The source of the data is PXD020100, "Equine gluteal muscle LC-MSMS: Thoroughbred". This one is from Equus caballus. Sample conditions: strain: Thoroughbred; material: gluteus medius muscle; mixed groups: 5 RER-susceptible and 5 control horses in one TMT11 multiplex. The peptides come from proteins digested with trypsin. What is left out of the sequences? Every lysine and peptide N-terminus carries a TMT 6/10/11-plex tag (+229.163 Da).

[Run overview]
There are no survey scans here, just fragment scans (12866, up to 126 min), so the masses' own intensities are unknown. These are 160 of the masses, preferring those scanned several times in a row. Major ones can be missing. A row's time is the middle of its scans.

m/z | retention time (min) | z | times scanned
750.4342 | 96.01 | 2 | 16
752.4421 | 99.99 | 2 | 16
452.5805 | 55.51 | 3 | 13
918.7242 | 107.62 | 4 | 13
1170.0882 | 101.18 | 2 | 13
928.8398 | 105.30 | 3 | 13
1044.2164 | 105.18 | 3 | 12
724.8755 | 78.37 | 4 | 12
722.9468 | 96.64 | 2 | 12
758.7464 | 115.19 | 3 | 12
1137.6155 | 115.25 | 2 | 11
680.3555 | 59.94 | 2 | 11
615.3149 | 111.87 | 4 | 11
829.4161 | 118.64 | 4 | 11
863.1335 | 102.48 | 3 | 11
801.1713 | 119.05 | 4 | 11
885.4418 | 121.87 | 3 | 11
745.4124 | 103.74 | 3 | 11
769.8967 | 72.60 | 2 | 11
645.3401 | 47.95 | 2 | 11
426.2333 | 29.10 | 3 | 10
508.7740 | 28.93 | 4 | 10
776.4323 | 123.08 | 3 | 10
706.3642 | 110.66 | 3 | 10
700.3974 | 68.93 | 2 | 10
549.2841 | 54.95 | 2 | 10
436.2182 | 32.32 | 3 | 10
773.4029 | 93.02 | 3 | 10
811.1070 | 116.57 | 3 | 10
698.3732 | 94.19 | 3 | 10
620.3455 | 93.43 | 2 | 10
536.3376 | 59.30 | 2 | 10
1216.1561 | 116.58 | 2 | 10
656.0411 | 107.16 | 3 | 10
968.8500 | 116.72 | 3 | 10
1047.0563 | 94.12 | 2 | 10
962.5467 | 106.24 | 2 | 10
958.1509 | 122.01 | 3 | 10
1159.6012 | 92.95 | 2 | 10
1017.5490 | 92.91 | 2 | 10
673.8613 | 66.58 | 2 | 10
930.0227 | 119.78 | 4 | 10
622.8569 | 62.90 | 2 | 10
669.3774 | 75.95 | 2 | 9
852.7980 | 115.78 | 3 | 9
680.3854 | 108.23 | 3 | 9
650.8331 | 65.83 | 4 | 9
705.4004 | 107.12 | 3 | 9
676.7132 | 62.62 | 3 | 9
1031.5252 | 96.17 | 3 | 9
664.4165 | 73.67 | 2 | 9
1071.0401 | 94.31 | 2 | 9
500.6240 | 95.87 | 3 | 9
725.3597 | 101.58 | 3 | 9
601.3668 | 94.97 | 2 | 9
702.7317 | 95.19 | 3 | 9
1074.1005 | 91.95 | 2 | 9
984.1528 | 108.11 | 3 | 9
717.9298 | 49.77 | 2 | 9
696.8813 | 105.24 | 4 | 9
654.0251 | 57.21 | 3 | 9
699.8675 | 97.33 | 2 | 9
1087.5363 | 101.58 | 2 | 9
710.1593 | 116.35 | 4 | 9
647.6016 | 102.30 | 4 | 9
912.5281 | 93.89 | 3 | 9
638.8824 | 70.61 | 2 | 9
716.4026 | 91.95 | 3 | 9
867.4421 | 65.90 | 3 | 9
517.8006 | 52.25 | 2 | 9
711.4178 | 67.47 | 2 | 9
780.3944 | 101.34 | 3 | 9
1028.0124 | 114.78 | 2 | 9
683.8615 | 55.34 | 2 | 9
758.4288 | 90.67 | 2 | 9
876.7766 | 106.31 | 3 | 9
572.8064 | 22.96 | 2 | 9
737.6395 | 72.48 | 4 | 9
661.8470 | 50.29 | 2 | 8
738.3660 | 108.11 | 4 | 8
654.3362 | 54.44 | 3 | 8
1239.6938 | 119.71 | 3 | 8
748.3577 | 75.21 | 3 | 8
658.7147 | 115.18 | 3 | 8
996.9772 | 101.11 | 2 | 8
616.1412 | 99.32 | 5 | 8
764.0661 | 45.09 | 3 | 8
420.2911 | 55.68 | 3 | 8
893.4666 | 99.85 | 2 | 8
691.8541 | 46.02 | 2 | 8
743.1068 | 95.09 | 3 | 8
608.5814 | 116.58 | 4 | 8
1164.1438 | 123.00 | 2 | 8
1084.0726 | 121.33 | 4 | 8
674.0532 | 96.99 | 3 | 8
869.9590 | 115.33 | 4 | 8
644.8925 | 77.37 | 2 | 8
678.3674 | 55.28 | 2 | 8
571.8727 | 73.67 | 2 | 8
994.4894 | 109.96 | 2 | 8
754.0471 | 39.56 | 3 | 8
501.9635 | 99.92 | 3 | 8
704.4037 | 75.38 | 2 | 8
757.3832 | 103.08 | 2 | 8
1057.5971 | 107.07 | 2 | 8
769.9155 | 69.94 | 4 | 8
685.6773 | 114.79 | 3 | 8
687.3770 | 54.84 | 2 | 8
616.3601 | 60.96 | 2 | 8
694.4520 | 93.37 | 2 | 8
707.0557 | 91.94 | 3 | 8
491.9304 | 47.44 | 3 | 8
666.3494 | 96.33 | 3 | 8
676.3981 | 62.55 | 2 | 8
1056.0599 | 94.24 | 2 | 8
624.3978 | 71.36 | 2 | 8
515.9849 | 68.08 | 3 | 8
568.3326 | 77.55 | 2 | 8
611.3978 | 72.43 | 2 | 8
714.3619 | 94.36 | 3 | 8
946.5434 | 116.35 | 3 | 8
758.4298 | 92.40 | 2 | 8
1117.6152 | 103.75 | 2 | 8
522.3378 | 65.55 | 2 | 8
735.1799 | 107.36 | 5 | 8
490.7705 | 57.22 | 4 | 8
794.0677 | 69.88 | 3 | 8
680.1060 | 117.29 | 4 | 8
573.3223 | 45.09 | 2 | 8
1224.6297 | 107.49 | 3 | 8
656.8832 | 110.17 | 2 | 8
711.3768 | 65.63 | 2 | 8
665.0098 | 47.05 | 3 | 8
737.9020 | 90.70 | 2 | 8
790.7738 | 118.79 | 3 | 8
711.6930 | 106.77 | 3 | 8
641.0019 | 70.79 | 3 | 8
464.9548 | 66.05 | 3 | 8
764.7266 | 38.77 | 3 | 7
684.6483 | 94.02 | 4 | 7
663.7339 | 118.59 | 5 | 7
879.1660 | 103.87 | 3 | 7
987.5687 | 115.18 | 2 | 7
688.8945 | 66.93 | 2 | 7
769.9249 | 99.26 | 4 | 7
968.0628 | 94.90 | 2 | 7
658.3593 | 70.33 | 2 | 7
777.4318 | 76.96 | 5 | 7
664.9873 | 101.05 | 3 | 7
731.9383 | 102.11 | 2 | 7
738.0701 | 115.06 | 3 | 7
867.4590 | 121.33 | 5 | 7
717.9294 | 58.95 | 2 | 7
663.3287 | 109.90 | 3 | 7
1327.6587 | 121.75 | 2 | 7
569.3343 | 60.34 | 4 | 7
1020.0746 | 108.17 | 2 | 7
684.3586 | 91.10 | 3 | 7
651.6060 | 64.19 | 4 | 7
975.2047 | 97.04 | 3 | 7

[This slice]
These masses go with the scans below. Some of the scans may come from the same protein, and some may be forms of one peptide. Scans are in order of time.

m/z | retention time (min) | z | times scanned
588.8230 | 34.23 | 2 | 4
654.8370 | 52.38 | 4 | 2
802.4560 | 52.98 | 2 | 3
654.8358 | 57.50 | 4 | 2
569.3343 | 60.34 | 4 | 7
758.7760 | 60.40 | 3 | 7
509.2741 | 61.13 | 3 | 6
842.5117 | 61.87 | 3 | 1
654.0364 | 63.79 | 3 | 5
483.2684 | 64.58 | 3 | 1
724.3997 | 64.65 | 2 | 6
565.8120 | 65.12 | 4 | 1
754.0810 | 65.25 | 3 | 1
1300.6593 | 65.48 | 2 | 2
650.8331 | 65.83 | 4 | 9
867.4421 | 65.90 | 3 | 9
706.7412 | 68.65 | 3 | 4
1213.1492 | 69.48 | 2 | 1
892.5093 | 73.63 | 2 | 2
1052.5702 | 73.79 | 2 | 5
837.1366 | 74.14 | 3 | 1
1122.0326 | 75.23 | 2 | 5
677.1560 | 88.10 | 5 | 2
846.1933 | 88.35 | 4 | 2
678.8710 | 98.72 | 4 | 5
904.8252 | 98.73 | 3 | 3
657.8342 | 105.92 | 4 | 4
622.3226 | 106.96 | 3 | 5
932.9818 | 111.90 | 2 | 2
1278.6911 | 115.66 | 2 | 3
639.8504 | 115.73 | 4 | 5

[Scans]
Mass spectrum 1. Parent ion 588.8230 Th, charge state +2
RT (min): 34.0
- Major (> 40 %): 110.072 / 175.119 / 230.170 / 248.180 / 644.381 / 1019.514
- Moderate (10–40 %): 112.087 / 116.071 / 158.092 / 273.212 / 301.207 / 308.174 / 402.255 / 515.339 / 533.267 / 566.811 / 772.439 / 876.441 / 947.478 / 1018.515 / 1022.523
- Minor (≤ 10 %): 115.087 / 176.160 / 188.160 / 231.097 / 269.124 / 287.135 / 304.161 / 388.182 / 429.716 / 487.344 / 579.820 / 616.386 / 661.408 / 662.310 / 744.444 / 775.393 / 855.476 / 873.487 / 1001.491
Matches:
- ATLEQTER, probability 0.99
Source protein: Myosin-1 (MYH1, Q8MJV0) (or a close relative)
Identified fragments:
immonium R-NH3: 112.087
y1-NH3: 158.092
y1: 175.119
whole tag: 230.170
internal-TE: 231.097
a1: 273.212
y2-NH3: 287.135
b1: 301.207
y2: 304.161
y3-NH3: 388.182
b2: 402.255
y7-H2O 2+: 429.716
a3: 487.344
b3: 515.339
y4: 533.267
precursor-H2O 2+: 579.820
a4: 616.386
b4: 644.381
y5: 662.310
a5: 744.444
b5: 772.439
y6: 775.393
b6-H2O: 855.476
b6: 873.487
y7: 876.441

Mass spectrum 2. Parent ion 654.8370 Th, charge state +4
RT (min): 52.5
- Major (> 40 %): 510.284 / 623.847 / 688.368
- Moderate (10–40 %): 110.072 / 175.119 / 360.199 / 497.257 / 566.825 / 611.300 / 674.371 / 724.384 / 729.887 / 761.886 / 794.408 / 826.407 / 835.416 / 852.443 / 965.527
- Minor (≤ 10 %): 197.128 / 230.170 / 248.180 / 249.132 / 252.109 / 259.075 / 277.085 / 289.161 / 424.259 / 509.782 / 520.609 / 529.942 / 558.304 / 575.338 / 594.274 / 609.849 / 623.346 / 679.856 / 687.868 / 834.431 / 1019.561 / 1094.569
Matches:
- KMEGDLNEM[Oxidation]EIQLNHANR, probability 0.99
Source protein: Myosin-1 (MYH1, Q8MJV0) (or a close relative)
Identified fragments:
immonium H: 110.072
y1: 175.119
whole tag: 230.170
y4 2+: 249.132
internal-NH: 252.109
internal-EM[Oxidation]-H2O: 259.075
internal-EM[Oxidation]: 277.085
y2: 289.161
y3: 360.199
b3 2+: 424.259
y4: 497.257
b5 2+: 510.284
b6 2+: 566.825
y5-NH3: 594.274
y5: 611.300
b7 2+: 623.847
b8-NH3 2+: 679.856
b8 2+: 688.368
y6: 724.384
b9 2+: 761.886
b10 2+: 826.407
y7-NH3: 835.416
y7: 852.443
y8: 965.527
b5: 1019.561
y9: 1094.569

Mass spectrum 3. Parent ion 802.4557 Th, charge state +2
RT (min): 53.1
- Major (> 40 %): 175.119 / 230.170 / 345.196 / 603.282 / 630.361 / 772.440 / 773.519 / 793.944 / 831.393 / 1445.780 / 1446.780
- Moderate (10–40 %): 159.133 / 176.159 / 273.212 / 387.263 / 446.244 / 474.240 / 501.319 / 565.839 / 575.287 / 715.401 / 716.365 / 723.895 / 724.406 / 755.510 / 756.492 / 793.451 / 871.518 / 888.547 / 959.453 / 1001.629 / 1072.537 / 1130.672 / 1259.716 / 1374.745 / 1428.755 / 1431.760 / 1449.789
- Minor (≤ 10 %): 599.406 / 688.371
Matches:
- DEEIDQLKR, probability 0.99
Source protein: Myosin-1 (MYH1, Q8MJV0) (or a close relative)
Identified fragments:
y1: 175.119
whole tag: 230.170
b1: 345.196
y4 2+: 387.263
a2: 446.244
b2: 474.240
y6 2+: 501.319
y7 2+: 565.839
a3: 575.287
internal-QLK: 599.406
b3: 603.282
y8 2+: 630.361
a4: 688.371
b8 2+: 715.401
b4: 716.365
y4-H2O: 755.510
y4-NH3: 756.492
y4: 773.519
precursor-H2O 2+: 793.451
precursor-NH3 2+: 793.944
b5: 831.393
y5-NH3: 871.518
y5: 888.547
b6: 959.453
y6: 1001.629
b7: 1072.537
y7: 1130.672
y8: 1259.716

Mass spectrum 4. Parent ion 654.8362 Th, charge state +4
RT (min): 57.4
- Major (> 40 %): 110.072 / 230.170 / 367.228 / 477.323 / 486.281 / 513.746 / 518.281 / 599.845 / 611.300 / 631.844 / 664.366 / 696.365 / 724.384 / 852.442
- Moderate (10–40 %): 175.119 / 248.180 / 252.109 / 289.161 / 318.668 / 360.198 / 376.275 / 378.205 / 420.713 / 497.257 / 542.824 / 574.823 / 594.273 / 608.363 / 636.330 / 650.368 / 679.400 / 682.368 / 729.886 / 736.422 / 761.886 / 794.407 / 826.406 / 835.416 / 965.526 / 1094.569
Same precursor as scan 2, but 5 min later. A modification may sit on another residue here, which would move the fragments between the two sites. The peaks in common include scan 2's y2, y3, y4, y5, y6, y7, y8 and y9.
Matches:
- KM[Oxidation]EGDLNEMEIQLNHANR, probability 0.99
Source protein: Myosin-1 (MYH1, Q8MJV0) (or a close relative)
Identified fragments:
immonium H: 110.072
y1: 175.119
whole tag: 230.170
internal-NH: 252.109
y2: 289.161
y3: 360.198
y4: 497.257
b5 2+: 518.281
b6 2+: 574.823
y5-NH3: 594.273
y5: 611.300
b7 2+: 631.844
b8 2+: 696.365
y6: 724.384
b9 2+: 761.886
b10 2+: 826.406
y7-NH3: 835.416
y7: 852.442
y8: 965.526
y9: 1094.569

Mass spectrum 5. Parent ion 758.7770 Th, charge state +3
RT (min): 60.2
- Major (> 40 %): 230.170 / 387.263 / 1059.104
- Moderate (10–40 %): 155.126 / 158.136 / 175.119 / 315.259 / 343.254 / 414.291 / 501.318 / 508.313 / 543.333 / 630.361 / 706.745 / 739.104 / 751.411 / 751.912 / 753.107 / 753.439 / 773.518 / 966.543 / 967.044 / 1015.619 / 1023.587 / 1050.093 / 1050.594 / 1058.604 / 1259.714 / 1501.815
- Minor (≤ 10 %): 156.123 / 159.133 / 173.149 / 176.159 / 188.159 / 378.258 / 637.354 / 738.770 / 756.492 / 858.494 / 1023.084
Compared with scan 3, this peptide measures about 670.41 Da heavier. The peaks in common include that scan's y1, y4, y4 2+, y6 2+, y8 and y8 2+. Shifted by that mass: scan 3's b1 to 1015.619 (b5 here), b5 to 1501.815 (b9 here).
Matches:
- IAEKDEEIDQLKR, probability 0.99
Source protein: Myosin-1 (MYH1, Q8MJV0) (or a close relative)
Identified fragments:
y1: 175.119
whole tag: 230.170
a1: 315.259
b1: 343.254
y4 2+: 387.263
b2: 414.291
y6 2+: 501.318
b5 2+: 508.313
b3: 543.333
y8 2+: 630.361
b7 2+: 637.354
b9 2+: 751.411
b9 2+ isotope: 751.912
precursor-NH3 3+: 753.107
precursor-NH3 3+ isotope: 753.439
y4-NH3: 756.492
y4: 773.518
y12 2+: 966.543
y12 2+ isotope: 967.044
b5: 1015.619
y8: 1259.714
b9: 1501.815

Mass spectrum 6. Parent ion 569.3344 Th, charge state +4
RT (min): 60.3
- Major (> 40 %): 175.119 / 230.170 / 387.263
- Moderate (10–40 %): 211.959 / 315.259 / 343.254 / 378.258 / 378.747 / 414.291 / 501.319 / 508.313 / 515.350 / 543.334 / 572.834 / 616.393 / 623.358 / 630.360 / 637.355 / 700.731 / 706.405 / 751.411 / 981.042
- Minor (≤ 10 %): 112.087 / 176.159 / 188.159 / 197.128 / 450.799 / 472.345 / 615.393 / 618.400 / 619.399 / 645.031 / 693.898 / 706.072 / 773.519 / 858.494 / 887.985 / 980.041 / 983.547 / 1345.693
Same neutral mass as scan 5, in a different charge state and at about the same time. The peaks in common include that scan's b5 2+, b7 2+, b9 2+, y1, y4, y4 2+, y6 2+ and y8 2+.
Matches:
- IAEKDEEIDQLKR, probability 0.99
Source protein: Myosin-1 (MYH1, Q8MJV0) (or a close relative)
Identified fragments:
immonium R-NH3: 112.087
y1: 175.119
whole tag: 230.170
a1: 315.259
b1: 343.254
y4-NH3 2+: 378.747
y4 2+: 387.263
b2: 414.291
b4 2+: 450.799
y6 2+: 501.319
b5 2+: 508.313
y2-NH3: 515.350
b3: 543.334
b6 2+: 572.834
y8 2+: 630.360
b7 2+: 637.355
b8 2+: 693.898
b9 2+: 751.411
y4: 773.519

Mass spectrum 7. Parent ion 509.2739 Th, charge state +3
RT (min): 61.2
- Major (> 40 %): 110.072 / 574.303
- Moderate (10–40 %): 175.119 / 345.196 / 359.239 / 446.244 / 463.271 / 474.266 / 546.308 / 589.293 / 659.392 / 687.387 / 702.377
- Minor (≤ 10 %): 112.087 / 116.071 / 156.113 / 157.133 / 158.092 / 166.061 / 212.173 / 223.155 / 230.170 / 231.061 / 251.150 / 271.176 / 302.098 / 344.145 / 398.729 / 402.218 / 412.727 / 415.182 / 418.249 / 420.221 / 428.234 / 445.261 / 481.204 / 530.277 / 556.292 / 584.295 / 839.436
Matches:
- DTQLHLDDALR, probability 0.99
Source protein: Myosin-1 (MYH1, Q8MJV0) (or a close relative)
Identified fragments:
immonium H: 110.072
immonium R-NH3: 112.087
y1-NH3: 158.092
y1: 175.119
internal-LH-CO: 223.155
whole tag: 230.170
internal-DD: 231.061
internal-LH: 251.150
y2-NH3: 271.176
internal-DDA: 302.098
internal-LDD: 344.145
b1: 345.196
y3: 359.239
b5 2+: 412.727
internal-LDDA: 415.182
a2: 418.249
y7 2+: 420.221
b2-H2O: 428.234
b2: 446.244
y4: 474.266
internal-HLDD: 481.204
a3: 546.308
b3-H2O: 556.292
b3: 574.303
b8 2+: 584.295
y5: 589.293
a4: 659.392
b4: 687.387
y6: 702.377
y7: 839.436

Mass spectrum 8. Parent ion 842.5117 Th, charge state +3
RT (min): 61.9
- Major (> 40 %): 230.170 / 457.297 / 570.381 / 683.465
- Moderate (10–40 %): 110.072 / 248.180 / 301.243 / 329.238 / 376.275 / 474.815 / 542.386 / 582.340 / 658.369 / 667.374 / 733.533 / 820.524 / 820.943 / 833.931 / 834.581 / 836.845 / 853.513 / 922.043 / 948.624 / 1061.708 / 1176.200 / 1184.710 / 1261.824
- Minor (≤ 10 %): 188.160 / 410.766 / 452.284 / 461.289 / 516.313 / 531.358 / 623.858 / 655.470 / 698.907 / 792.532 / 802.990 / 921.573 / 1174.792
Matches:
- VQLLHTQNTSLINTKK, probability 0.99
Source protein: Myosin-1 (MYH1, Q8MJV0) (or a close relative)
Identified fragments:
immonium H: 110.072
whole tag: 230.170
a1: 301.243
b1: 329.238
y1: 376.275
b5 2+: 410.766
b6-H2O 2+: 452.284
b2: 457.297
b6 2+: 461.289
y4 2+: 474.815
b7-H2O 2+: 516.313
y5 2+: 531.358
a3: 542.386
b3: 570.381
b8 2+: 582.340
b9-H2O 2+: 623.858
a4: 655.470
b10-H2O 2+: 667.374
b4: 683.465
y2: 733.533
a5: 792.532
y10 2+: 802.990
b5: 820.524
y3: 834.581
precursor-NH3 3+: 836.845
y11 2+: 853.513
b6: 921.573
y12 2+: 922.043
y4: 948.624
y5: 1061.708
y6: 1174.792
y7: 1261.824

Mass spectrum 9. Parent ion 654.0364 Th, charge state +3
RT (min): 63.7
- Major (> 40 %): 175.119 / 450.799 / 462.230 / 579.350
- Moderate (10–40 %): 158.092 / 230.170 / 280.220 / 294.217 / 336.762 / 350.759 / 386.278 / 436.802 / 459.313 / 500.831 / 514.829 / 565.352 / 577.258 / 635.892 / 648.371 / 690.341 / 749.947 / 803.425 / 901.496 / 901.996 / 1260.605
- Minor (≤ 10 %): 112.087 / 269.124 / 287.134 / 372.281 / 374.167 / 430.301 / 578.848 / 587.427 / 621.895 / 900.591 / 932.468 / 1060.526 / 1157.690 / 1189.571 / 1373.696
Matches:
- KIAEQELLDASER, probability 0.99
Source protein: Myosin-1 (MYH1, Q8MJV0) (or a close relative)
Identified fragments:
immonium R-NH3: 112.087
y1-NH3: 158.092
y1: 175.119
whole tag: 230.170
y2-NH3: 287.134
b1 2+: 294.217
b2 2+: 350.759
y3-NH3: 374.167
b3 2+: 386.278
b4 2+: 450.799
y4: 462.230
b5 2+: 514.829
y5: 577.258
b6 2+: 579.350
b1: 587.427
b7 2+: 635.892
precursor-NH3 3+: 648.371
y6: 690.341
b9 2+: 749.947
y7: 803.425
b4: 900.591
y8: 932.468
y9: 1060.526
b6: 1157.690
y10: 1189.571
y11: 1260.605
y12: 1373.696

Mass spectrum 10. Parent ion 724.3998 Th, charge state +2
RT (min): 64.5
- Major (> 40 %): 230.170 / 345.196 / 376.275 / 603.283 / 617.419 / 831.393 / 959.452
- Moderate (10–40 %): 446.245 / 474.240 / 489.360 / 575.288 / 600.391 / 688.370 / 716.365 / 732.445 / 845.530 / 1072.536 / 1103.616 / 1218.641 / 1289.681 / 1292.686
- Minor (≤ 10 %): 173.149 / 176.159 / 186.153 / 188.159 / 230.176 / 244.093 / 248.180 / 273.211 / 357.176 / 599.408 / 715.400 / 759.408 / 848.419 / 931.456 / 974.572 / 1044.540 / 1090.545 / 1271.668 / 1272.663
Relative to scan 3, the neutral mass is about 156.11 Da lighter. The peaks in common include scan 3's b1, b2, b3, b4, b5, b6 and b7. Moved by the same mass: that scan's y4 to 617.419 (y3 here), y5 to 732.445 (y4 here), y6 to 845.530 (y5 here), y7 to 974.572 (y6 here), y8 to 1103.616 (y7 here).
Matches:
- DEEIDQLK, probability 0.99
Source protein: Myosin-1 (MYH1, Q8MJV0) (or a close relative)
Identified fragments:
whole tag: 230.170
internal-DQ: 244.093
b1: 345.196
internal-IDQ: 357.176
y1: 376.275
a2: 446.245
b2: 474.240
y2: 489.360
a3: 575.288
y3-H2O: 599.408
y3-NH3: 600.391
b3: 603.283
y3: 617.419
a4: 688.370
precursor-H2O 2+: 715.400
b4: 716.365
y4: 732.445
b5: 831.393
y5: 845.530
a6: 931.456
b6: 959.452
y6: 974.572
a7: 1044.540
b7: 1072.536
y7: 1103.616

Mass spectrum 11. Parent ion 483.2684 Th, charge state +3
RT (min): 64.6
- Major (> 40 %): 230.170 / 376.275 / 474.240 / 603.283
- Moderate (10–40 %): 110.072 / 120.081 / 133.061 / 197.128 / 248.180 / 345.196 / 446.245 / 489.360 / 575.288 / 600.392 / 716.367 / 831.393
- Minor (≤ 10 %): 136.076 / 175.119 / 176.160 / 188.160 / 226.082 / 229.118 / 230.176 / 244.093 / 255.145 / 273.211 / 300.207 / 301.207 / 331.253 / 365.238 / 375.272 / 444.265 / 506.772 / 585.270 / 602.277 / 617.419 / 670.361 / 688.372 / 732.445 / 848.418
Same neutral mass as scan 10, at another charge and at about the same time. Shared peaks include that scan's b2, b3, b4, b5, y1, y2, y3 and y4.
Matches:
- DEEIDQLK, probability 0.99
Source protein: Myosin-1 (MYH1, Q8MJV0) (or a close relative)
Identified fragments:
internal-ID: 229.118
whole tag: 230.170
internal-DQ: 244.093
b1: 345.196
y1: 376.275
a2: 446.245
b2: 474.240
y2: 489.360
a3: 575.288
b3-H2O: 585.270
y3-NH3: 600.392
b3: 603.283
y3: 617.419
a4: 688.372
b4: 716.367
y4: 732.445
b5: 831.393

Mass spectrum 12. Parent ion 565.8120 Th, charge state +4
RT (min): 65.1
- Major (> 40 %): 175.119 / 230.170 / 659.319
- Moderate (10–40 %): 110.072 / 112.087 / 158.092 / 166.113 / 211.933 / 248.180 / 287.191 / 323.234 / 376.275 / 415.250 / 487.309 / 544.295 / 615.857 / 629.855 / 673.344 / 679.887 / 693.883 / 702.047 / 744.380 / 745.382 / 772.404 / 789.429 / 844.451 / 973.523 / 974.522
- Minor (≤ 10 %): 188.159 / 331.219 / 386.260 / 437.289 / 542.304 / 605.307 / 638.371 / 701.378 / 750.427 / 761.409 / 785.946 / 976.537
Matches:
- GQEDLKEQLAMVERR, probability 0.99
Source protein: Myosin-1 (MYH1, Q8MJV0) (or a close relative)
Identified fragments:
immonium R-NH3: 112.087
y1-NH3: 158.092
y2 2+: 166.113
y1: 175.119
whole tag: 230.170
b1: 287.191
y2: 331.219
b2: 415.250
internal-KE: 487.309
y4-NH3: 542.304
b3: 544.295
b7 2+: 629.855
b4: 659.319
y5-NH3: 673.344
b8 2+: 693.883
y6-NH3: 744.380
b9 2+: 750.427
y6: 761.409
b5: 772.404
b10 2+: 785.946

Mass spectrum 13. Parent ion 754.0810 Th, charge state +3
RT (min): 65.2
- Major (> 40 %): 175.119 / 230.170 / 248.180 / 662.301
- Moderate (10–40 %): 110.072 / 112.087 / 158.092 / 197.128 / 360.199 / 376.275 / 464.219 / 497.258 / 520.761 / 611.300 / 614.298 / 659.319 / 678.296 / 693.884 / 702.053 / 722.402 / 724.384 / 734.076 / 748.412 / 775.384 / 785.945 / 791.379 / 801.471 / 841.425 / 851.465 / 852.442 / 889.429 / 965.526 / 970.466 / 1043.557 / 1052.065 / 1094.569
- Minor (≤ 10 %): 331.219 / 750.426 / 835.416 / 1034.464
Same neutral mass as scan 12, in a different charge state and at about the same time. Recurring here: scan 12's b4, b8 2+, b9 2+, b10 2+, y1 and y2.
Matches:
- GQEDLKEQLAMVERR, probability 0.99
Source protein: Myosin-1 (MYH1, Q8MJV0) (or a close relative)
Identified fragments:
immonium R-NH3: 112.087
y1-NH3: 158.092
y1: 175.119
whole tag: 230.170
y2: 331.219
b4: 659.319
b8 2+: 693.884
precursor-NH3 3+: 748.412
b9 2+: 750.426
b10 2+: 785.945
y11 2+: 801.471
b11 2+: 851.465
b13 2+: 965.526
Another precursor seems to contribute: M[Oxidation]EGDLNEMEIQLNHANR (3+, m/z 753.69): y3 360.199, y4 497.258, y5 611.300, b4 678.296, y6 724.384, b5 791.379, y7 852.442, b7 1034.464, y9 1094.569

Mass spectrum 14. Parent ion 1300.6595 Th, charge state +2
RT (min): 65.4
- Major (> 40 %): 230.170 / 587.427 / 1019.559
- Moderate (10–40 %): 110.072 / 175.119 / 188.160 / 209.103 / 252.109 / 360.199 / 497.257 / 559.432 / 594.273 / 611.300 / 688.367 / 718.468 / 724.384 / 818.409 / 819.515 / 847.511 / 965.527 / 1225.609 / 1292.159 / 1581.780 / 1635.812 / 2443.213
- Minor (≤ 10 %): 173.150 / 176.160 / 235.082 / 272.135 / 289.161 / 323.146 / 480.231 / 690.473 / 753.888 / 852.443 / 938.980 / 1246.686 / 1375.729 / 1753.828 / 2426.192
Compared with scan 4, the neutral mass is about 16.01 Da lighter. Recurring here: scan 4's y1, y2, y3, y4, y5, y6, y7 and y8. Moved by the same mass, divided by the ion's charge: scan 4's b9 2+ to 753.888, b10 2+ to 818.409.
Matches:
- KMEGDLNEMEIQLNHANR, probability 0.99
Source protein: Myosin-1 (MYH1, Q8MJV0) (or a close relative)
Identified fragments:
immonium H: 110.072
y1: 175.119
internal-HA: 209.103
whole tag: 230.170
internal-NH: 252.109
y2-NH3: 272.135
y2: 289.161
internal-NHA: 323.146
y3: 360.199
y4-NH3: 480.231
y4: 497.257
a1: 559.432
b1: 587.427
y5-NH3: 594.273
y5: 611.300
a2: 690.473
b2: 718.468
y6: 724.384
b9 2+: 753.888
b10 2+: 818.409
a3: 819.515
b3: 847.511
y7: 852.443
b12 2+: 938.980
y8: 965.527
b5: 1019.559
y10: 1225.609
b7: 1246.686
precursor-NH3 2+: 1292.159
b8: 1375.729
y13: 1581.780
b10: 1635.812
y15: 1753.828

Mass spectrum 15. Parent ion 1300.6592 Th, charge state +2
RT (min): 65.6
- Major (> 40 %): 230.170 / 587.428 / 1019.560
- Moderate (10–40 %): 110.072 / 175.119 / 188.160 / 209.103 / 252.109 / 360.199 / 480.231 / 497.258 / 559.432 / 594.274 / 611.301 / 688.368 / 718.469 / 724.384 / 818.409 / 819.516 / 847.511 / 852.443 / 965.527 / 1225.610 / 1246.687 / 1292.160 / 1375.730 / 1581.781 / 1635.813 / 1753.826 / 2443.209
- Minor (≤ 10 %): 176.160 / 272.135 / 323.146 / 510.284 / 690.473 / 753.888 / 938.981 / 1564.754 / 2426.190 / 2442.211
Same precursor as scan 14 and at about the same time. The peaks in common include that scan's y4, y5, y6, y7, y8, y10, y13 and y15.
Matches:
- KMEGDLNEMEIQLNHANR, probability 0.99
Source protein: Myosin-1 (MYH1, Q8MJV0) (or a close relative)
Identified fragments:
immonium H: 110.072
y1: 175.119
internal-HA: 209.103
whole tag: 230.170
internal-NH: 252.109
y2-NH3: 272.135
internal-NHA: 323.146
y3: 360.199
y4-NH3: 480.231
y4: 497.258
a1: 559.432
b1: 587.428
y5-NH3: 594.274
y5: 611.301
a2: 690.473
b2: 718.469
y6: 724.384
b9 2+: 753.888
b10 2+: 818.409
a3: 819.516
b3: 847.511
y7: 852.443
b12 2+: 938.981
y8: 965.527
b5: 1019.560
y10: 1225.610
b7: 1246.687
precursor-NH3 2+: 1292.160
b8: 1375.730
y13-NH3: 1564.754
y13: 1581.781
b10: 1635.813
y15: 1753.826

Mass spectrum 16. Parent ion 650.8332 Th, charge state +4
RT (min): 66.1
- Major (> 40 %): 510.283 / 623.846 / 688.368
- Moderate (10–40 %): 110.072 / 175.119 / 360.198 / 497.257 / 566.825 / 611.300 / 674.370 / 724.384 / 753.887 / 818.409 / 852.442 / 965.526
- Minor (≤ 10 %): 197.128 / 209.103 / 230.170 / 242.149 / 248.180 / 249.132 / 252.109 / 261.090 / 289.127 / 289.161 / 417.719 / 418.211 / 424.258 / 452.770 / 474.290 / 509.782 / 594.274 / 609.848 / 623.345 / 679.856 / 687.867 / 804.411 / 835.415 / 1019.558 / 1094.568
Same neutral mass as scan 15, at another charge and at about the same time. The peaks in common include that scan's b10 2+, y1, y3, y4, y5, y6, y7 and y8.
Matches:
- KMEGDLNEMEIQLNHANR, probability 0.99
Source protein: Myosin-1 (MYH1, Q8MJV0) (or a close relative)
Identified fragments:
immonium H: 110.072
y1: 175.119
internal-HA: 209.103
whole tag: 230.170
internal-IQ: 242.149
y4 2+: 249.132
internal-NH: 252.109
internal-ME: 261.090
y2: 289.161
y3: 360.198
y7-NH3 2+: 418.211
b3 2+: 424.258
b4 2+: 452.770
y4: 497.257
b5 2+: 510.283
b6 2+: 566.825
y5-NH3: 594.274
y5: 611.300
b7 2+: 623.846
b8-NH3 2+: 679.856
b8 2+: 688.368
y6: 724.384
b9 2+: 753.887
b10 2+: 818.409
y7-NH3: 835.415
y7: 852.442
y8: 965.526
b5: 1019.558
y9: 1094.568

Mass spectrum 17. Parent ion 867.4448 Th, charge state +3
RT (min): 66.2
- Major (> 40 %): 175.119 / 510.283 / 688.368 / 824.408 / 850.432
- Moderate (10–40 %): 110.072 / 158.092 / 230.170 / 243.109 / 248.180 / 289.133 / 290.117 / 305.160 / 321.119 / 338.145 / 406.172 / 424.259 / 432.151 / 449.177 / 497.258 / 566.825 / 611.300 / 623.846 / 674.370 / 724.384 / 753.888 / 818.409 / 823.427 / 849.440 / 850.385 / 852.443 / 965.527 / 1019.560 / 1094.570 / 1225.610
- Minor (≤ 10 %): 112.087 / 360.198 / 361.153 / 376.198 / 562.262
Same neutral mass as scan 14, in a different charge state. Shared peaks include that scan's y1, y3, y4, y5, y6, y7, y8 and y10.
Matches:
- KMEGDLNEMEIQLNHANR, probability 0.99
Source protein: Myosin-1 (MYH1, Q8MJV0) (or a close relative)
Identified fragments:
immonium H: 110.072
immonium R-NH3: 112.087
y1-NH3: 158.092
y1: 175.119
whole tag: 230.170
y3: 360.198
b3 2+: 424.259
y4: 497.258
b5 2+: 510.283
b6 2+: 566.825
y5: 611.300
b7 2+: 623.846
b8 2+: 688.368
y6: 724.384
b9 2+: 753.888
b10 2+: 818.409
y7: 852.443
y8: 965.527
b5: 1019.560
y9: 1094.570
y10: 1225.610

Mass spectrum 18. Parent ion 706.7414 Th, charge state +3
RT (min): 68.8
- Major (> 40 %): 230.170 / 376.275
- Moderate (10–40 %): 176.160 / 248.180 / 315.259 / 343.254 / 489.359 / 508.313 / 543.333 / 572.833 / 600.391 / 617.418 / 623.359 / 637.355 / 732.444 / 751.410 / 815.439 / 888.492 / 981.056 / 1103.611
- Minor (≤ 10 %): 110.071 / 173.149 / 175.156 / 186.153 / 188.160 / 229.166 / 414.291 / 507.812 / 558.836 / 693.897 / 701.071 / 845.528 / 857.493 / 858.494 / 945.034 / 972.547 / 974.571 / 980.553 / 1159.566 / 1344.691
Compared with scan 6, the neutral mass is about 156.11 Da lighter. Recurring here: that scan's b1, b2, b3, b5 2+, b6 2+, b7 2+, b8 2+ and b9 2+. Shifted by that mass: that scan's y4 to 617.418 (y3 here).
Matches:
- IAEKDEEIDQLK, probability 0.99
Source protein: Myosin-1 (MYH1, Q8MJV0) (or a close relative)
Identified fragments:
whole tag: 230.170
a1: 315.259
b1: 343.254
y1: 376.275
b2: 414.291
y2: 489.359
b5 2+: 508.313
b3: 543.333
b6 2+: 572.833
y3-NH3: 600.391
y3: 617.418
b7 2+: 637.355
b8 2+: 693.897
precursor-NH3 3+: 701.071
y4: 732.444
b9 2+: 751.410
b10 2+: 815.439
y5: 845.528
y11 2+: 888.492
y6: 974.571
y7: 1103.611

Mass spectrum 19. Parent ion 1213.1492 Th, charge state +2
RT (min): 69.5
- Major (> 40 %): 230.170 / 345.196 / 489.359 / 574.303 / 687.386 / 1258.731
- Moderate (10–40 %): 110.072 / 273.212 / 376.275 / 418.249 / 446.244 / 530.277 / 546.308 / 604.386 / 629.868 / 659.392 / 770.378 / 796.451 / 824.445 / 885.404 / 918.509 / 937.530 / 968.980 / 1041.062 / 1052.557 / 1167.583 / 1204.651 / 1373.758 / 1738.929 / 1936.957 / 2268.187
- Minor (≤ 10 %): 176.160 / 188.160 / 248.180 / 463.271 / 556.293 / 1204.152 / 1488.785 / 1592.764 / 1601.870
Relative to scan 7, the neutral mass is about 899.48 Da heavier. Recurring here: scan 7's b1, b2, b3 and b4. Shifted by that mass: scan 7's y3 to 1258.731 (y9 here), y4 to 1373.758 (y10 here), y5 to 1488.785 (y11 here), y6 to 1601.870 (y12 here), y7 to 1738.929 (y13 here).
Matches:
- DTQLHLDDALRGQEDLK, probability 0.99
Source protein: Myosin-1 (MYH1, Q8MJV0) (or a close relative)
Identified fragments:
immonium H: 110.072
whole tag: 230.170
b1: 345.196
y1: 376.275
a2: 418.249
b2: 446.244
y2: 489.359
a3: 546.308
b3-H2O: 556.293
b3: 574.303
y3: 604.386
y9 2+: 629.868
a4: 659.392
b4: 687.386
a5: 796.451
b5: 824.445
y6: 918.509
b6: 937.530
b15 2+: 968.980
y16 2+: 1041.062
b7: 1052.557
b8: 1167.583
precursor-H2O 2+: 1204.152
precursor-NH3 2+: 1204.651
y9: 1258.731
y10: 1373.758
y11: 1488.785
y12: 1601.870
y13: 1738.929
b15: 1936.957

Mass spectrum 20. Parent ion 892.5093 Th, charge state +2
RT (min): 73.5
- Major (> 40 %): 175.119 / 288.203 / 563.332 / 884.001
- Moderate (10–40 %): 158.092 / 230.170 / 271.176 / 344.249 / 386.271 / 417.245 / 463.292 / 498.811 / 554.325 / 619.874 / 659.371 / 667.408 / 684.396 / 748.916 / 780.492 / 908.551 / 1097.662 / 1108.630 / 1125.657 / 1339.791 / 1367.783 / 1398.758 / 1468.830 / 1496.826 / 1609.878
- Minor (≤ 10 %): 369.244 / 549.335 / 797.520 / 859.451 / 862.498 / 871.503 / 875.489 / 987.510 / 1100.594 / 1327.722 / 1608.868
Matches:
- RANLLQAEIEELR, probability 0.99
Source protein: Myosin-1 (MYH1, Q8MJV0) (or a close relative)
Identified fragments:
y1-NH3: 158.092
y1: 175.119
whole tag: 230.170
y2-NH3: 271.176
y2: 288.203
b1: 386.271
y3: 417.245
b6 2+: 463.292
b7 2+: 498.811
b3-NH3: 554.325
b8 2+: 563.332
b9 2+: 619.874
y5: 659.371
b4-NH3: 667.408
b10 2+: 684.396
b11 2+: 748.916
b5-NH3: 780.492
b5: 797.520
y7: 859.451
precursor-NH3 2+: 884.001
b6-NH3: 908.551
y8: 987.510
a8: 1097.662
y9: 1100.594
b8-NH3: 1108.630
b8: 1125.657
y11: 1327.722
a10: 1339.791
b10: 1367.783
y12: 1398.758
a11: 1468.830
b11: 1496.826

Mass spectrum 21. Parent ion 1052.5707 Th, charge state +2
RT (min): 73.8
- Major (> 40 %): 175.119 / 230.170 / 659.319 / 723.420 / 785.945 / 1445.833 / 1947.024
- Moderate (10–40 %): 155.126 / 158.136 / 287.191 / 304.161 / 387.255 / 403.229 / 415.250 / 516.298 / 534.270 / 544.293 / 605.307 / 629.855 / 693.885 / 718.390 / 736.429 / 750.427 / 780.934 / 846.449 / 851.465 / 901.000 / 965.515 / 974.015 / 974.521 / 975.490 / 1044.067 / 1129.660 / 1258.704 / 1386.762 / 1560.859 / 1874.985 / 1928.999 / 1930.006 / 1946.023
Relative to scan 12, this peptide measures about 156.09 Da lighter. Shared peaks include that scan's b2, b3, b4, b7 2+, b8 2+, b9 2+, b10 2+ and y1. Moved by the same mass: scan 12's y6 to 605.307 (y5 here).
Matches:
- GQEDLKEQLAMVER, probability 0.99
Source protein: Myosin-1 (MYH1, Q8MJV0) (or a close relative)
Identified fragments:
y1: 175.119
whole tag: 230.170
b1: 287.191
y2: 304.161
a2: 387.255
y3: 403.229
b2: 415.250
a3: 516.298
y4: 534.270
b3: 544.293
y5: 605.307
b7 2+: 629.855
b4: 659.319
b8 2+: 693.885
y6: 718.390
y10 2+: 723.420
b9 2+: 750.427
y11 2+: 780.934
b10 2+: 785.945
y7: 846.449
b11 2+: 851.465
b12 2+: 901.000
b13 2+: 965.515
y8: 975.490
precursor-NH3 2+: 1044.067
b6: 1129.660
b7: 1258.704
b8: 1386.762
y10: 1445.833
y11: 1560.859

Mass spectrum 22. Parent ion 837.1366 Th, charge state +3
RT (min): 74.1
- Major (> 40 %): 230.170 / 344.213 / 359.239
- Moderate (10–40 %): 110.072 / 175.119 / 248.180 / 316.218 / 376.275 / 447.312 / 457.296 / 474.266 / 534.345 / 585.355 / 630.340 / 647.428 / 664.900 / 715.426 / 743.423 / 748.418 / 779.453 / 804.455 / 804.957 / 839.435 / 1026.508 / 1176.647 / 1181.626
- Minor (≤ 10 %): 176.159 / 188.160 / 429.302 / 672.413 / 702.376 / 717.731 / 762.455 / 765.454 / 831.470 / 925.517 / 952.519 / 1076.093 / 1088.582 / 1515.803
Compared with scan 7, the neutral mass is about 983.59 Da heavier. Shared peaks include scan 7's y1, y3, y4, y6 and y7. Shifted by that mass, divided by the ion's charge: that scan's b8 2+ to 1076.093 (b15 2+ here).
Matches:
- NTQGILKDTQLHLDDALR, probability 0.99
Source protein: Myosin-1 (MYH1, Q8MJV0) (or a close relative)
Identified fragments:
immonium H: 110.072
y1: 175.119
whole tag: 230.170
a1: 316.218
b1: 344.213
y3: 359.239
y4: 474.266
b4: 630.340
b8 2+: 664.900
y6: 702.376
b9 2+: 715.426
b5: 743.423
b10 2+: 779.453
precursor-NH3 3+: 831.470
y7: 839.435
y8: 952.519
b15 2+: 1076.093
y10: 1181.626

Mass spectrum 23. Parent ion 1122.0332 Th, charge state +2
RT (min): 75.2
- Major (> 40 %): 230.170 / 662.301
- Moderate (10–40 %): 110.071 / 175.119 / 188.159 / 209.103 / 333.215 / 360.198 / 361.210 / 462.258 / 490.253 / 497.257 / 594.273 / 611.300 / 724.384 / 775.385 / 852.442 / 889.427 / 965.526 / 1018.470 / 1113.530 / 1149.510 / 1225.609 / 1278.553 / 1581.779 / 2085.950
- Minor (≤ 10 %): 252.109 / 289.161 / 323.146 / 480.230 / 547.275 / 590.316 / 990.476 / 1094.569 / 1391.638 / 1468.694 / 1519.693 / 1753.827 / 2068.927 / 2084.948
Compared with scan 16, the neutral mass is about 357.25 Da lighter. The peaks in common include scan 16's y2, y3, y4, y5, y6, y7, y8 and y9. Moved by the same mass: scan 16's b5 to 662.301 (b4 here).
Matches:
- MEGDLNEMEIQLNHANR, probability 0.99
Source protein: Myosin-1 (MYH1, Q8MJV0) (or a close relative)
Identified fragments:
immonium H: 110.071
y1: 175.119
internal-HA: 209.103
whole tag: 230.170
internal-NH: 252.109
y2: 289.161
internal-NHA: 323.146
a1: 333.215
y3: 360.198
b1: 361.210
a2: 462.258
y4-NH3: 480.230
b2: 490.253
y4: 497.257
b3: 547.275
y5-NH3: 594.273
y5: 611.300
b4: 662.301
y6: 724.384
b5: 775.385
y7: 852.442
b6: 889.427
y8: 965.526
a7: 990.476
b7: 1018.470
y9: 1094.569
precursor-NH3 2+: 1113.530
b8: 1149.510
y10: 1225.609
b9: 1278.553
b10: 1391.638
y12: 1468.694
b11: 1519.693
y13: 1581.779
y15: 1753.827

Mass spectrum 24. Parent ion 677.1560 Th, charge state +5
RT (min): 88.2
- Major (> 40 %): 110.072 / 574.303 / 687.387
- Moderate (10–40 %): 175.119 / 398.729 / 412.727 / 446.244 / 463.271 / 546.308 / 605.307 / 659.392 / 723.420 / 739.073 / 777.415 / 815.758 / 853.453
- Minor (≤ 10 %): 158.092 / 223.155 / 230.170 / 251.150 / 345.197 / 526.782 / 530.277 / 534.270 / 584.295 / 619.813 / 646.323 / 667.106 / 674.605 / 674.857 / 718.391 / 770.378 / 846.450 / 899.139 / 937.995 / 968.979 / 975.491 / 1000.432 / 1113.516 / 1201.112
Against scan 19, this peptide measures about 956.46 Da heavier. Recurring here: scan 19's b1, b2, b3, b4 and b15 2+.
Matches:
- DTQLHLDDALRGQEDLKEQLAMVER, probability 0.99
Source protein: Myosin-1 (MYH1, Q8MJV0) (or a close relative)
Identified fragments:
immonium H: 110.072
y1-NH3: 158.092
y1: 175.119
internal-LH-CO: 223.155
whole tag: 230.170
internal-LH: 251.150
b1: 345.197
b5 2+: 412.727
b2: 446.244
b7 2+: 526.782
y4: 534.270
a3: 546.308
b3: 574.303
b8 2+: 584.295
y5: 605.307
b9 2+: 619.813
b15 3+: 646.323
a4: 659.392
b4: 687.387
y6: 718.391
y10 2+: 723.420
y17 3+: 739.073
y18 3+: 777.415
y19 3+: 815.758
y7: 846.450
y20 3+: 853.453
y21 3+: 899.139
y14 2+: 937.995
b15 2+: 968.979
y8: 975.491

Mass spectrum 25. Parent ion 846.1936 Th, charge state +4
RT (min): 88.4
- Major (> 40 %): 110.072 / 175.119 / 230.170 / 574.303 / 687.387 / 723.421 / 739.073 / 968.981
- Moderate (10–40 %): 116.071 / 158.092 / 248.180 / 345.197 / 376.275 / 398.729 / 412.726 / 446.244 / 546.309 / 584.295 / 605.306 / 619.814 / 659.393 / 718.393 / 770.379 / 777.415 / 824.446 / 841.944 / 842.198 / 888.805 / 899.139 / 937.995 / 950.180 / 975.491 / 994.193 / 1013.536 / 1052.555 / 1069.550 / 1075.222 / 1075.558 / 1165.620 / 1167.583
Same neutral mass as scan 24, at another charge and at about the same time. Shared peaks include that scan's y5, y6, y8, y10 2+, y14 2+, y17 3+, y18 3+ and y21 3+.
Matches:
- DTQLHLDDALRGQEDLKEQLAMVER, probability 0.99
Source protein: Myosin-1 (MYH1, Q8MJV0) (or a close relative)
Identified fragments:
immonium H: 110.072
y1-NH3: 158.092
y1: 175.119
whole tag: 230.170
b1: 345.197
b5 2+: 412.726
b2: 446.244
a3: 546.309
b3: 574.303
b8 2+: 584.295
y5: 605.306
b9 2+: 619.814
a4: 659.393
b4: 687.387
y6: 718.393
y10 2+: 723.421
y17 3+: 739.073
y18 3+: 777.415
b5: 824.446
precursor-NH3 4+: 841.944
precursor-NH3 4+ isotope: 842.198
b19 3+: 888.805
y21 3+: 899.139
y14 2+: 937.995
b21 3+: 950.180
b15 2+: 968.981
y8: 975.491
b7: 1052.555
y18 2+: 1165.620
b8: 1167.583

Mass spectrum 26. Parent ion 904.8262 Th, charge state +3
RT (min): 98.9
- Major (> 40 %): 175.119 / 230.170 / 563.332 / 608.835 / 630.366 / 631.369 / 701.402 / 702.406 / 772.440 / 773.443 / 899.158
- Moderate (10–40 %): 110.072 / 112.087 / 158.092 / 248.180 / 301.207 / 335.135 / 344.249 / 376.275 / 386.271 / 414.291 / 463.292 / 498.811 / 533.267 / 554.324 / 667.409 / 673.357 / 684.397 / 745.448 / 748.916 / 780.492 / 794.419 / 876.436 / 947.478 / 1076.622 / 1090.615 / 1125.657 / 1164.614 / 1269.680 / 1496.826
Against scan 20, the neutral mass is about 928.45 Da heavier. Shared peaks include that scan's b6 2+, b7 2+, b8, b8 2+, b10 2+, b11, b11 2+ and y1.
Matches:
- RANLLQAEIEELRATLEQTER, probability 0.99
Source protein: Myosin-1 (MYH1, Q8MJV0) (or a close relative)
Identified fragments:
immonium R-NH3: 112.087
y1-NH3: 158.092
y1: 175.119
whole tag: 230.170
b1: 386.271
b6 2+: 463.292
b7 2+: 498.811
y4: 533.267
b3-NH3: 554.324
b8 2+: 563.332
y10 2+: 608.835
b4-NH3: 667.409
y11 2+: 673.357
b10 2+: 684.397
b11 2+: 748.916
b5-NH3: 780.492
y13 2+: 794.419
y7: 876.436
precursor-NH3 3+: 899.158
y8: 947.478
b17 2+: 1090.615
b8: 1125.657
b20 2+: 1269.680
b11: 1496.826

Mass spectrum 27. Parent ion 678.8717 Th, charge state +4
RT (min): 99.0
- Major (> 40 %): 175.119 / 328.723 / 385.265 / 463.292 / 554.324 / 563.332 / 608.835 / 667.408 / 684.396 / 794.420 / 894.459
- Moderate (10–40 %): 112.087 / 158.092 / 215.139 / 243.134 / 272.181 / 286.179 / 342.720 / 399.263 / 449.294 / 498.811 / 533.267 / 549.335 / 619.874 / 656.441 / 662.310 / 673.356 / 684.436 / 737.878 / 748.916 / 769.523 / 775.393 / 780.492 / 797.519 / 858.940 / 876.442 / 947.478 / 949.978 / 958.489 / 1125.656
Same neutral mass as scan 26, in a different charge state and at about the same time. Recurring here: that scan's b11 2+, y1, y4, y7, y8, y10 2+, y11 2+ and y13 2+.
Matches:
- RANLLQAEIEELRATLEQTER, probability 0.99
Source protein: Myosin-1 (MYH1, Q8MJV0) (or a close relative)
Identified fragments:
immonium R-NH3: 112.087
y1-NH3: 158.092
y1: 175.119
internal-TL: 215.139
internal-EI: 243.134
b3 2+: 286.179
b4 2+: 342.720
b5 2+: 399.263
b6 2+: 463.292
b7 2+: 498.811
y4: 533.267
b3-NH3: 554.324
b8 2+: 563.332
y10 2+: 608.835
b9 2+: 619.874
a4: 656.441
y5: 662.310
b4-NH3: 667.408
y11 2+: 673.356
b10 2+: 684.396
b4: 684.436
y12 2+: 737.878
b11 2+: 748.916
a5: 769.523
y6: 775.393
b5-NH3: 780.492
y13 2+: 794.420
b5: 797.519
y14 2+: 858.940
y7: 876.442
y15 2+: 894.459
y8: 947.478
y16-NH3 2+: 949.978
y16 2+: 958.489
b8: 1125.656

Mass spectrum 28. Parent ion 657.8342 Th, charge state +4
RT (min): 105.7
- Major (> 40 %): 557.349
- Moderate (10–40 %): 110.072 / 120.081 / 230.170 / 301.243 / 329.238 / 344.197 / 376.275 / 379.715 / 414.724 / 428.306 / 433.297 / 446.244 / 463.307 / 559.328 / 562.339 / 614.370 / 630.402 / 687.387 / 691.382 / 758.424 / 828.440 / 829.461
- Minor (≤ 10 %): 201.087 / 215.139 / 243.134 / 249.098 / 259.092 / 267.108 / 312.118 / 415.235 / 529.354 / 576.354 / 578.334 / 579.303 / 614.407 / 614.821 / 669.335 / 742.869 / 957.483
Matches:
- SELQAALEEAEASLEHEEGK, probability 0.50
- SEIQAALEEAEASLEHEEGK, probability 0.50
The sequence fits with Ile and with Leu.
Source protein: Myosin-1 (MYH1, Q8MJV0) (or a close relative)
Identified fragments (best match):
immonium H: 110.072
whole tag: 230.170
y1: 376.275
y5 2+: 414.724
y2: 433.297
b2: 446.244
b3: 559.328
y3: 562.339
y8 2+: 579.303
y9 2+: 614.821
b4: 687.387
y4: 691.382
b5: 758.424
y5: 828.440
b6: 829.461
y6: 957.483

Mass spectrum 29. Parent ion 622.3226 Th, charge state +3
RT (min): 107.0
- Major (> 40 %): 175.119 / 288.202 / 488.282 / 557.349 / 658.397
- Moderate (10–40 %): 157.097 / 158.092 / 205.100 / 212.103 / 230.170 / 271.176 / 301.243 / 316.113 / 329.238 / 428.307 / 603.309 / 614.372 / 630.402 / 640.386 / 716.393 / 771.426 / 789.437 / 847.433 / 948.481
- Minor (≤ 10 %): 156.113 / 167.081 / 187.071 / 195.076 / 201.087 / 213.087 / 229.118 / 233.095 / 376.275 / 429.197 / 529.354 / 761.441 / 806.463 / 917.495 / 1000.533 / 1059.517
Matches:
- VVETMQTMLDAEIR, probability 0.99
Source protein: Myosin-1 (MYH1, Q8MJV0) (or a close relative)
Identified fragments:
y1-NH3: 158.092
y1: 175.119
internal-DA: 187.071
internal-AE: 201.087
internal-TM-CO: 205.100
internal-VE: 229.118
whole tag: 230.170
internal-TM: 233.095
y2-NH3: 271.176
y2: 288.202
a1: 301.243
internal-DAE: 316.113
b1: 329.238
b2: 428.307
internal-LDAE: 429.197
y4: 488.282
a3: 529.354
b3: 557.349
y5: 603.309
a4: 630.402
b4-H2O: 640.386
b4: 658.397
y6: 716.393
a5: 761.441
b5-H2O: 771.426
b5: 789.437
y7: 847.433
b6: 917.495
y8: 948.481
b7-H2O: 1000.533
y9-NH3: 1059.517

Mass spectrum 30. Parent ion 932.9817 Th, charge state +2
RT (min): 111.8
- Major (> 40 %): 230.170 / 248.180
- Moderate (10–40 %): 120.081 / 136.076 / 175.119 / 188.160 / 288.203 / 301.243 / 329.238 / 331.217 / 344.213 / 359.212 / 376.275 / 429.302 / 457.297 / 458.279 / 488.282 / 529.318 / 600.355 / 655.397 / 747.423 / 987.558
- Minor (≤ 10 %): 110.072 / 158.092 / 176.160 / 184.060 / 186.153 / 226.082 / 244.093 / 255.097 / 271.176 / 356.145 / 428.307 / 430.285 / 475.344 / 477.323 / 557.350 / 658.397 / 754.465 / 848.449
Same neutral mass as scan 29, in a different charge state, but 5 min later. Recurring here: that scan's b1, b2, b3, b4, y1, y2 and y4.
Matches:
- VVETMQTMLDAEIR, probability 0.99
Source protein: Myosin-1 (MYH1, Q8MJV0) (or a close relative)
Identified fragments:
y1-NH3: 158.092
y1: 175.119
whole tag: 230.170
y2-NH3: 271.176
y2: 288.203
a1: 301.243
b1: 329.238
b2: 428.307
y4: 488.282
b3: 557.350
b4: 658.397

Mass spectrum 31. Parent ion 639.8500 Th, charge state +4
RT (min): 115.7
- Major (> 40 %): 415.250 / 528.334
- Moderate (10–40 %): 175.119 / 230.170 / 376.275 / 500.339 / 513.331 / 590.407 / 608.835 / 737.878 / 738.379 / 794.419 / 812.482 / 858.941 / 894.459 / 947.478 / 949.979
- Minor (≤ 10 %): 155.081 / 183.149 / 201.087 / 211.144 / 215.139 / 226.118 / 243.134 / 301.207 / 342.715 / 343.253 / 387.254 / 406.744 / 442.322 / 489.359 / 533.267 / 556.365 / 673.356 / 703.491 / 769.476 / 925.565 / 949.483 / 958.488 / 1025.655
Against scan 26, the neutral mass is about 156.09 Da lighter. Shared peaks include that scan's y1, y4, y8, y10 2+, y11 2+ and y13 2+.
Matches:
- ANLLQAEIEELRATLEQTER, probability 0.99
Source protein: Myosin-1 (MYH1, Q8MJV0) (or a close relative)
Identified fragments:
y1: 175.119
internal-AE: 201.087
internal-TL: 215.139
whole tag: 230.170
internal-EI: 243.134
b1: 301.207
a2: 387.254
b2: 415.250
a3: 500.339
b3: 528.334
y4: 533.267
y10 2+: 608.835
y11 2+: 673.356
y12 2+: 737.878
y12 2+ isotope: 738.379
b5: 769.476
y13 2+: 794.419
y14 2+: 858.941
y15 2+: 894.459
y8: 947.478
y16-H2O 2+: 949.483
y16-NH3 2+: 949.979
y16 2+: 958.488
Another precursor seems to contribute: LVNQQLLADPLVPPQLTIK (4+, m/z 640.40): y1 376.275, b2 442.322, y2 489.359, b3 556.365, y3 590.407, y4 703.491, b5 812.482, b6 925.565, y7 1025.655

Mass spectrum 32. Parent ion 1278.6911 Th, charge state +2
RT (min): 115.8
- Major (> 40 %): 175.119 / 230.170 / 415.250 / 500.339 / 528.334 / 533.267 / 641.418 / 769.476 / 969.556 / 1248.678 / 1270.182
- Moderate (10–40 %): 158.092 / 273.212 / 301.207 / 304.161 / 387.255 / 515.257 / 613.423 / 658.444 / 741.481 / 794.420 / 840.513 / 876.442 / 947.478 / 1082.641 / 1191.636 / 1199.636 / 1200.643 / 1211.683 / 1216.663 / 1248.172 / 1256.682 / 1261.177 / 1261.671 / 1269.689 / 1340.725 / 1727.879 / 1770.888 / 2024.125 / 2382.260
The same neutral mass as scan 31, at another charge and at about the same time. The peaks in common include scan 31's b1, b2, b3, b5, y1, y4, y8 and y13 2+.
Matches:
- ANLLQAEIEELRATLEQTER, probability 0.99
Source protein: Myosin-1 (MYH1, Q8MJV0) (or a close relative)
Identified fragments:
y1-NH3: 158.092
y1: 175.119
whole tag: 230.170
a1: 273.212
b1: 301.207
y2: 304.161
a2: 387.255
b2: 415.250
a3: 500.339
y4-H2O: 515.257
b3: 528.334
y4: 533.267
a4: 613.423
b4: 641.418
a5: 741.481
b5: 769.476
y13 2+: 794.420
b6: 840.513
y7: 876.442
y8: 947.478
b7: 969.556
b8: 1082.641
b19 2+: 1191.636
y10-NH3: 1199.636
b9: 1211.683
y10: 1216.663
precursor-H2O 2+: 1269.689
precursor-NH3 2+: 1270.182
b10: 1340.725
y15-NH3: 1770.888
b16: 2024.125
b19: 2382.260

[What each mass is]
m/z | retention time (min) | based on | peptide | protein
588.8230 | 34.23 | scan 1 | ATLEQTER | MYH1 (or a close relative)
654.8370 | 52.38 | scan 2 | KMEGDLNEM[Oxidation]EIQLNHANR | MYH1 (or a close relative)
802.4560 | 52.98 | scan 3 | DEEIDQLKR | MYH1 (or a close relative)
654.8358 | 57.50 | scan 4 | KM[Oxidation]EGDLNEMEIQLNHANR | MYH1 (or a close relative)
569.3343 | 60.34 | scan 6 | IAEKDEEIDQLKR | MYH1 (or a close relative)
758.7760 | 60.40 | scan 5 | IAEKDEEIDQLKR | MYH1 (or a close relative)
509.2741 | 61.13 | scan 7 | DTQLHLDDALR | MYH1 (or a close relative)
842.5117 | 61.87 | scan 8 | VQLLHTQNTSLINTKK | MYH1 (or a close relative)
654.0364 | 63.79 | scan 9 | KIAEQELLDASER | MYH1 (or a close relative)
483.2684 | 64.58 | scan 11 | DEEIDQLK | MYH1 (or a close relative)
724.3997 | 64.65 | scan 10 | DEEIDQLK | MYH1 (or a close relative)
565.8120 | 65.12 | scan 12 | GQEDLKEQLAMVERR | MYH1 (or a close relative)
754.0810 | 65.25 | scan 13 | GQEDLKEQLAMVERR | MYH1 (or a close relative)
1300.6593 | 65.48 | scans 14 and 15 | KMEGDLNEMEIQLNHANR | MYH1 (or a close relative)
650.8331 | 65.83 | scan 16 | KMEGDLNEMEIQLNHANR | MYH1 (or a close relative)
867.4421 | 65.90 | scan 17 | KMEGDLNEMEIQLNHANR | MYH1 (or a close relative)
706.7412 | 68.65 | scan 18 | IAEKDEEIDQLK | MYH1 (or a close relative)
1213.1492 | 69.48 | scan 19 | DTQLHLDDALRGQEDLK | MYH1 (or a close relative)
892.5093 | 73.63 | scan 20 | RANLLQAEIEELR | MYH1 (or a close relative)
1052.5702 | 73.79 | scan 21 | GQEDLKEQLAMVER | MYH1 (or a close relative)
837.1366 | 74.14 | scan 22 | NTQGILKDTQLHLDDALR | MYH1 (or a close relative)
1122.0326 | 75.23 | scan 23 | MEGDLNEMEIQLNHANR | MYH1 (or a close relative)
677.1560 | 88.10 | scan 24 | DTQLHLDDALRGQEDLKEQLAMVER | MYH1 (or a close relative)
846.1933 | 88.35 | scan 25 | DTQLHLDDALRGQEDLKEQLAMVER | MYH1 (or a close relative)
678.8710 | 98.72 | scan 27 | RANLLQAEIEELRATLEQTER | MYH1 (or a close relative)
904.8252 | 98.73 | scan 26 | RANLLQAEIEELRATLEQTER | MYH1 (or a close relative)
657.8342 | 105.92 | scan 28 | SELQAALEEAEASLEHEEGK (I or L uncertain) | MYH1 (or a close relative)
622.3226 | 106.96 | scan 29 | VVETMQTMLDAEIR | MYH1 (or a close relative)
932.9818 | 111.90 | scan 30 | VVETMQTMLDAEIR | MYH1 (or a close relative)
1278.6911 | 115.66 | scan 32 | ANLLQAEIEELRATLEQTER | MYH1 (or a close relative)
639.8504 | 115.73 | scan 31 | ANLLQAEIEELRATLEQTER | MYH1 (or a close relative)

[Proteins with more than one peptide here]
- Scans 1, 2, 3, 4, 5, 6, 7, 8, 9, 10, 11, 12, 13, 14, 15, 16, 17, 18, 19, 20, 21, 22, 23, 24, 25, 26, 27, 28, 29, 30, 31 and 32: 20 peptides of Myosin-1 (MYH1, Q8MJV0). These scans cover residues 1541-1560, 1579-1591, 1596-1609, 1620-1637, 1648-1700 and 1703-1731 of its 1938 residues. Each could also come from a close relative.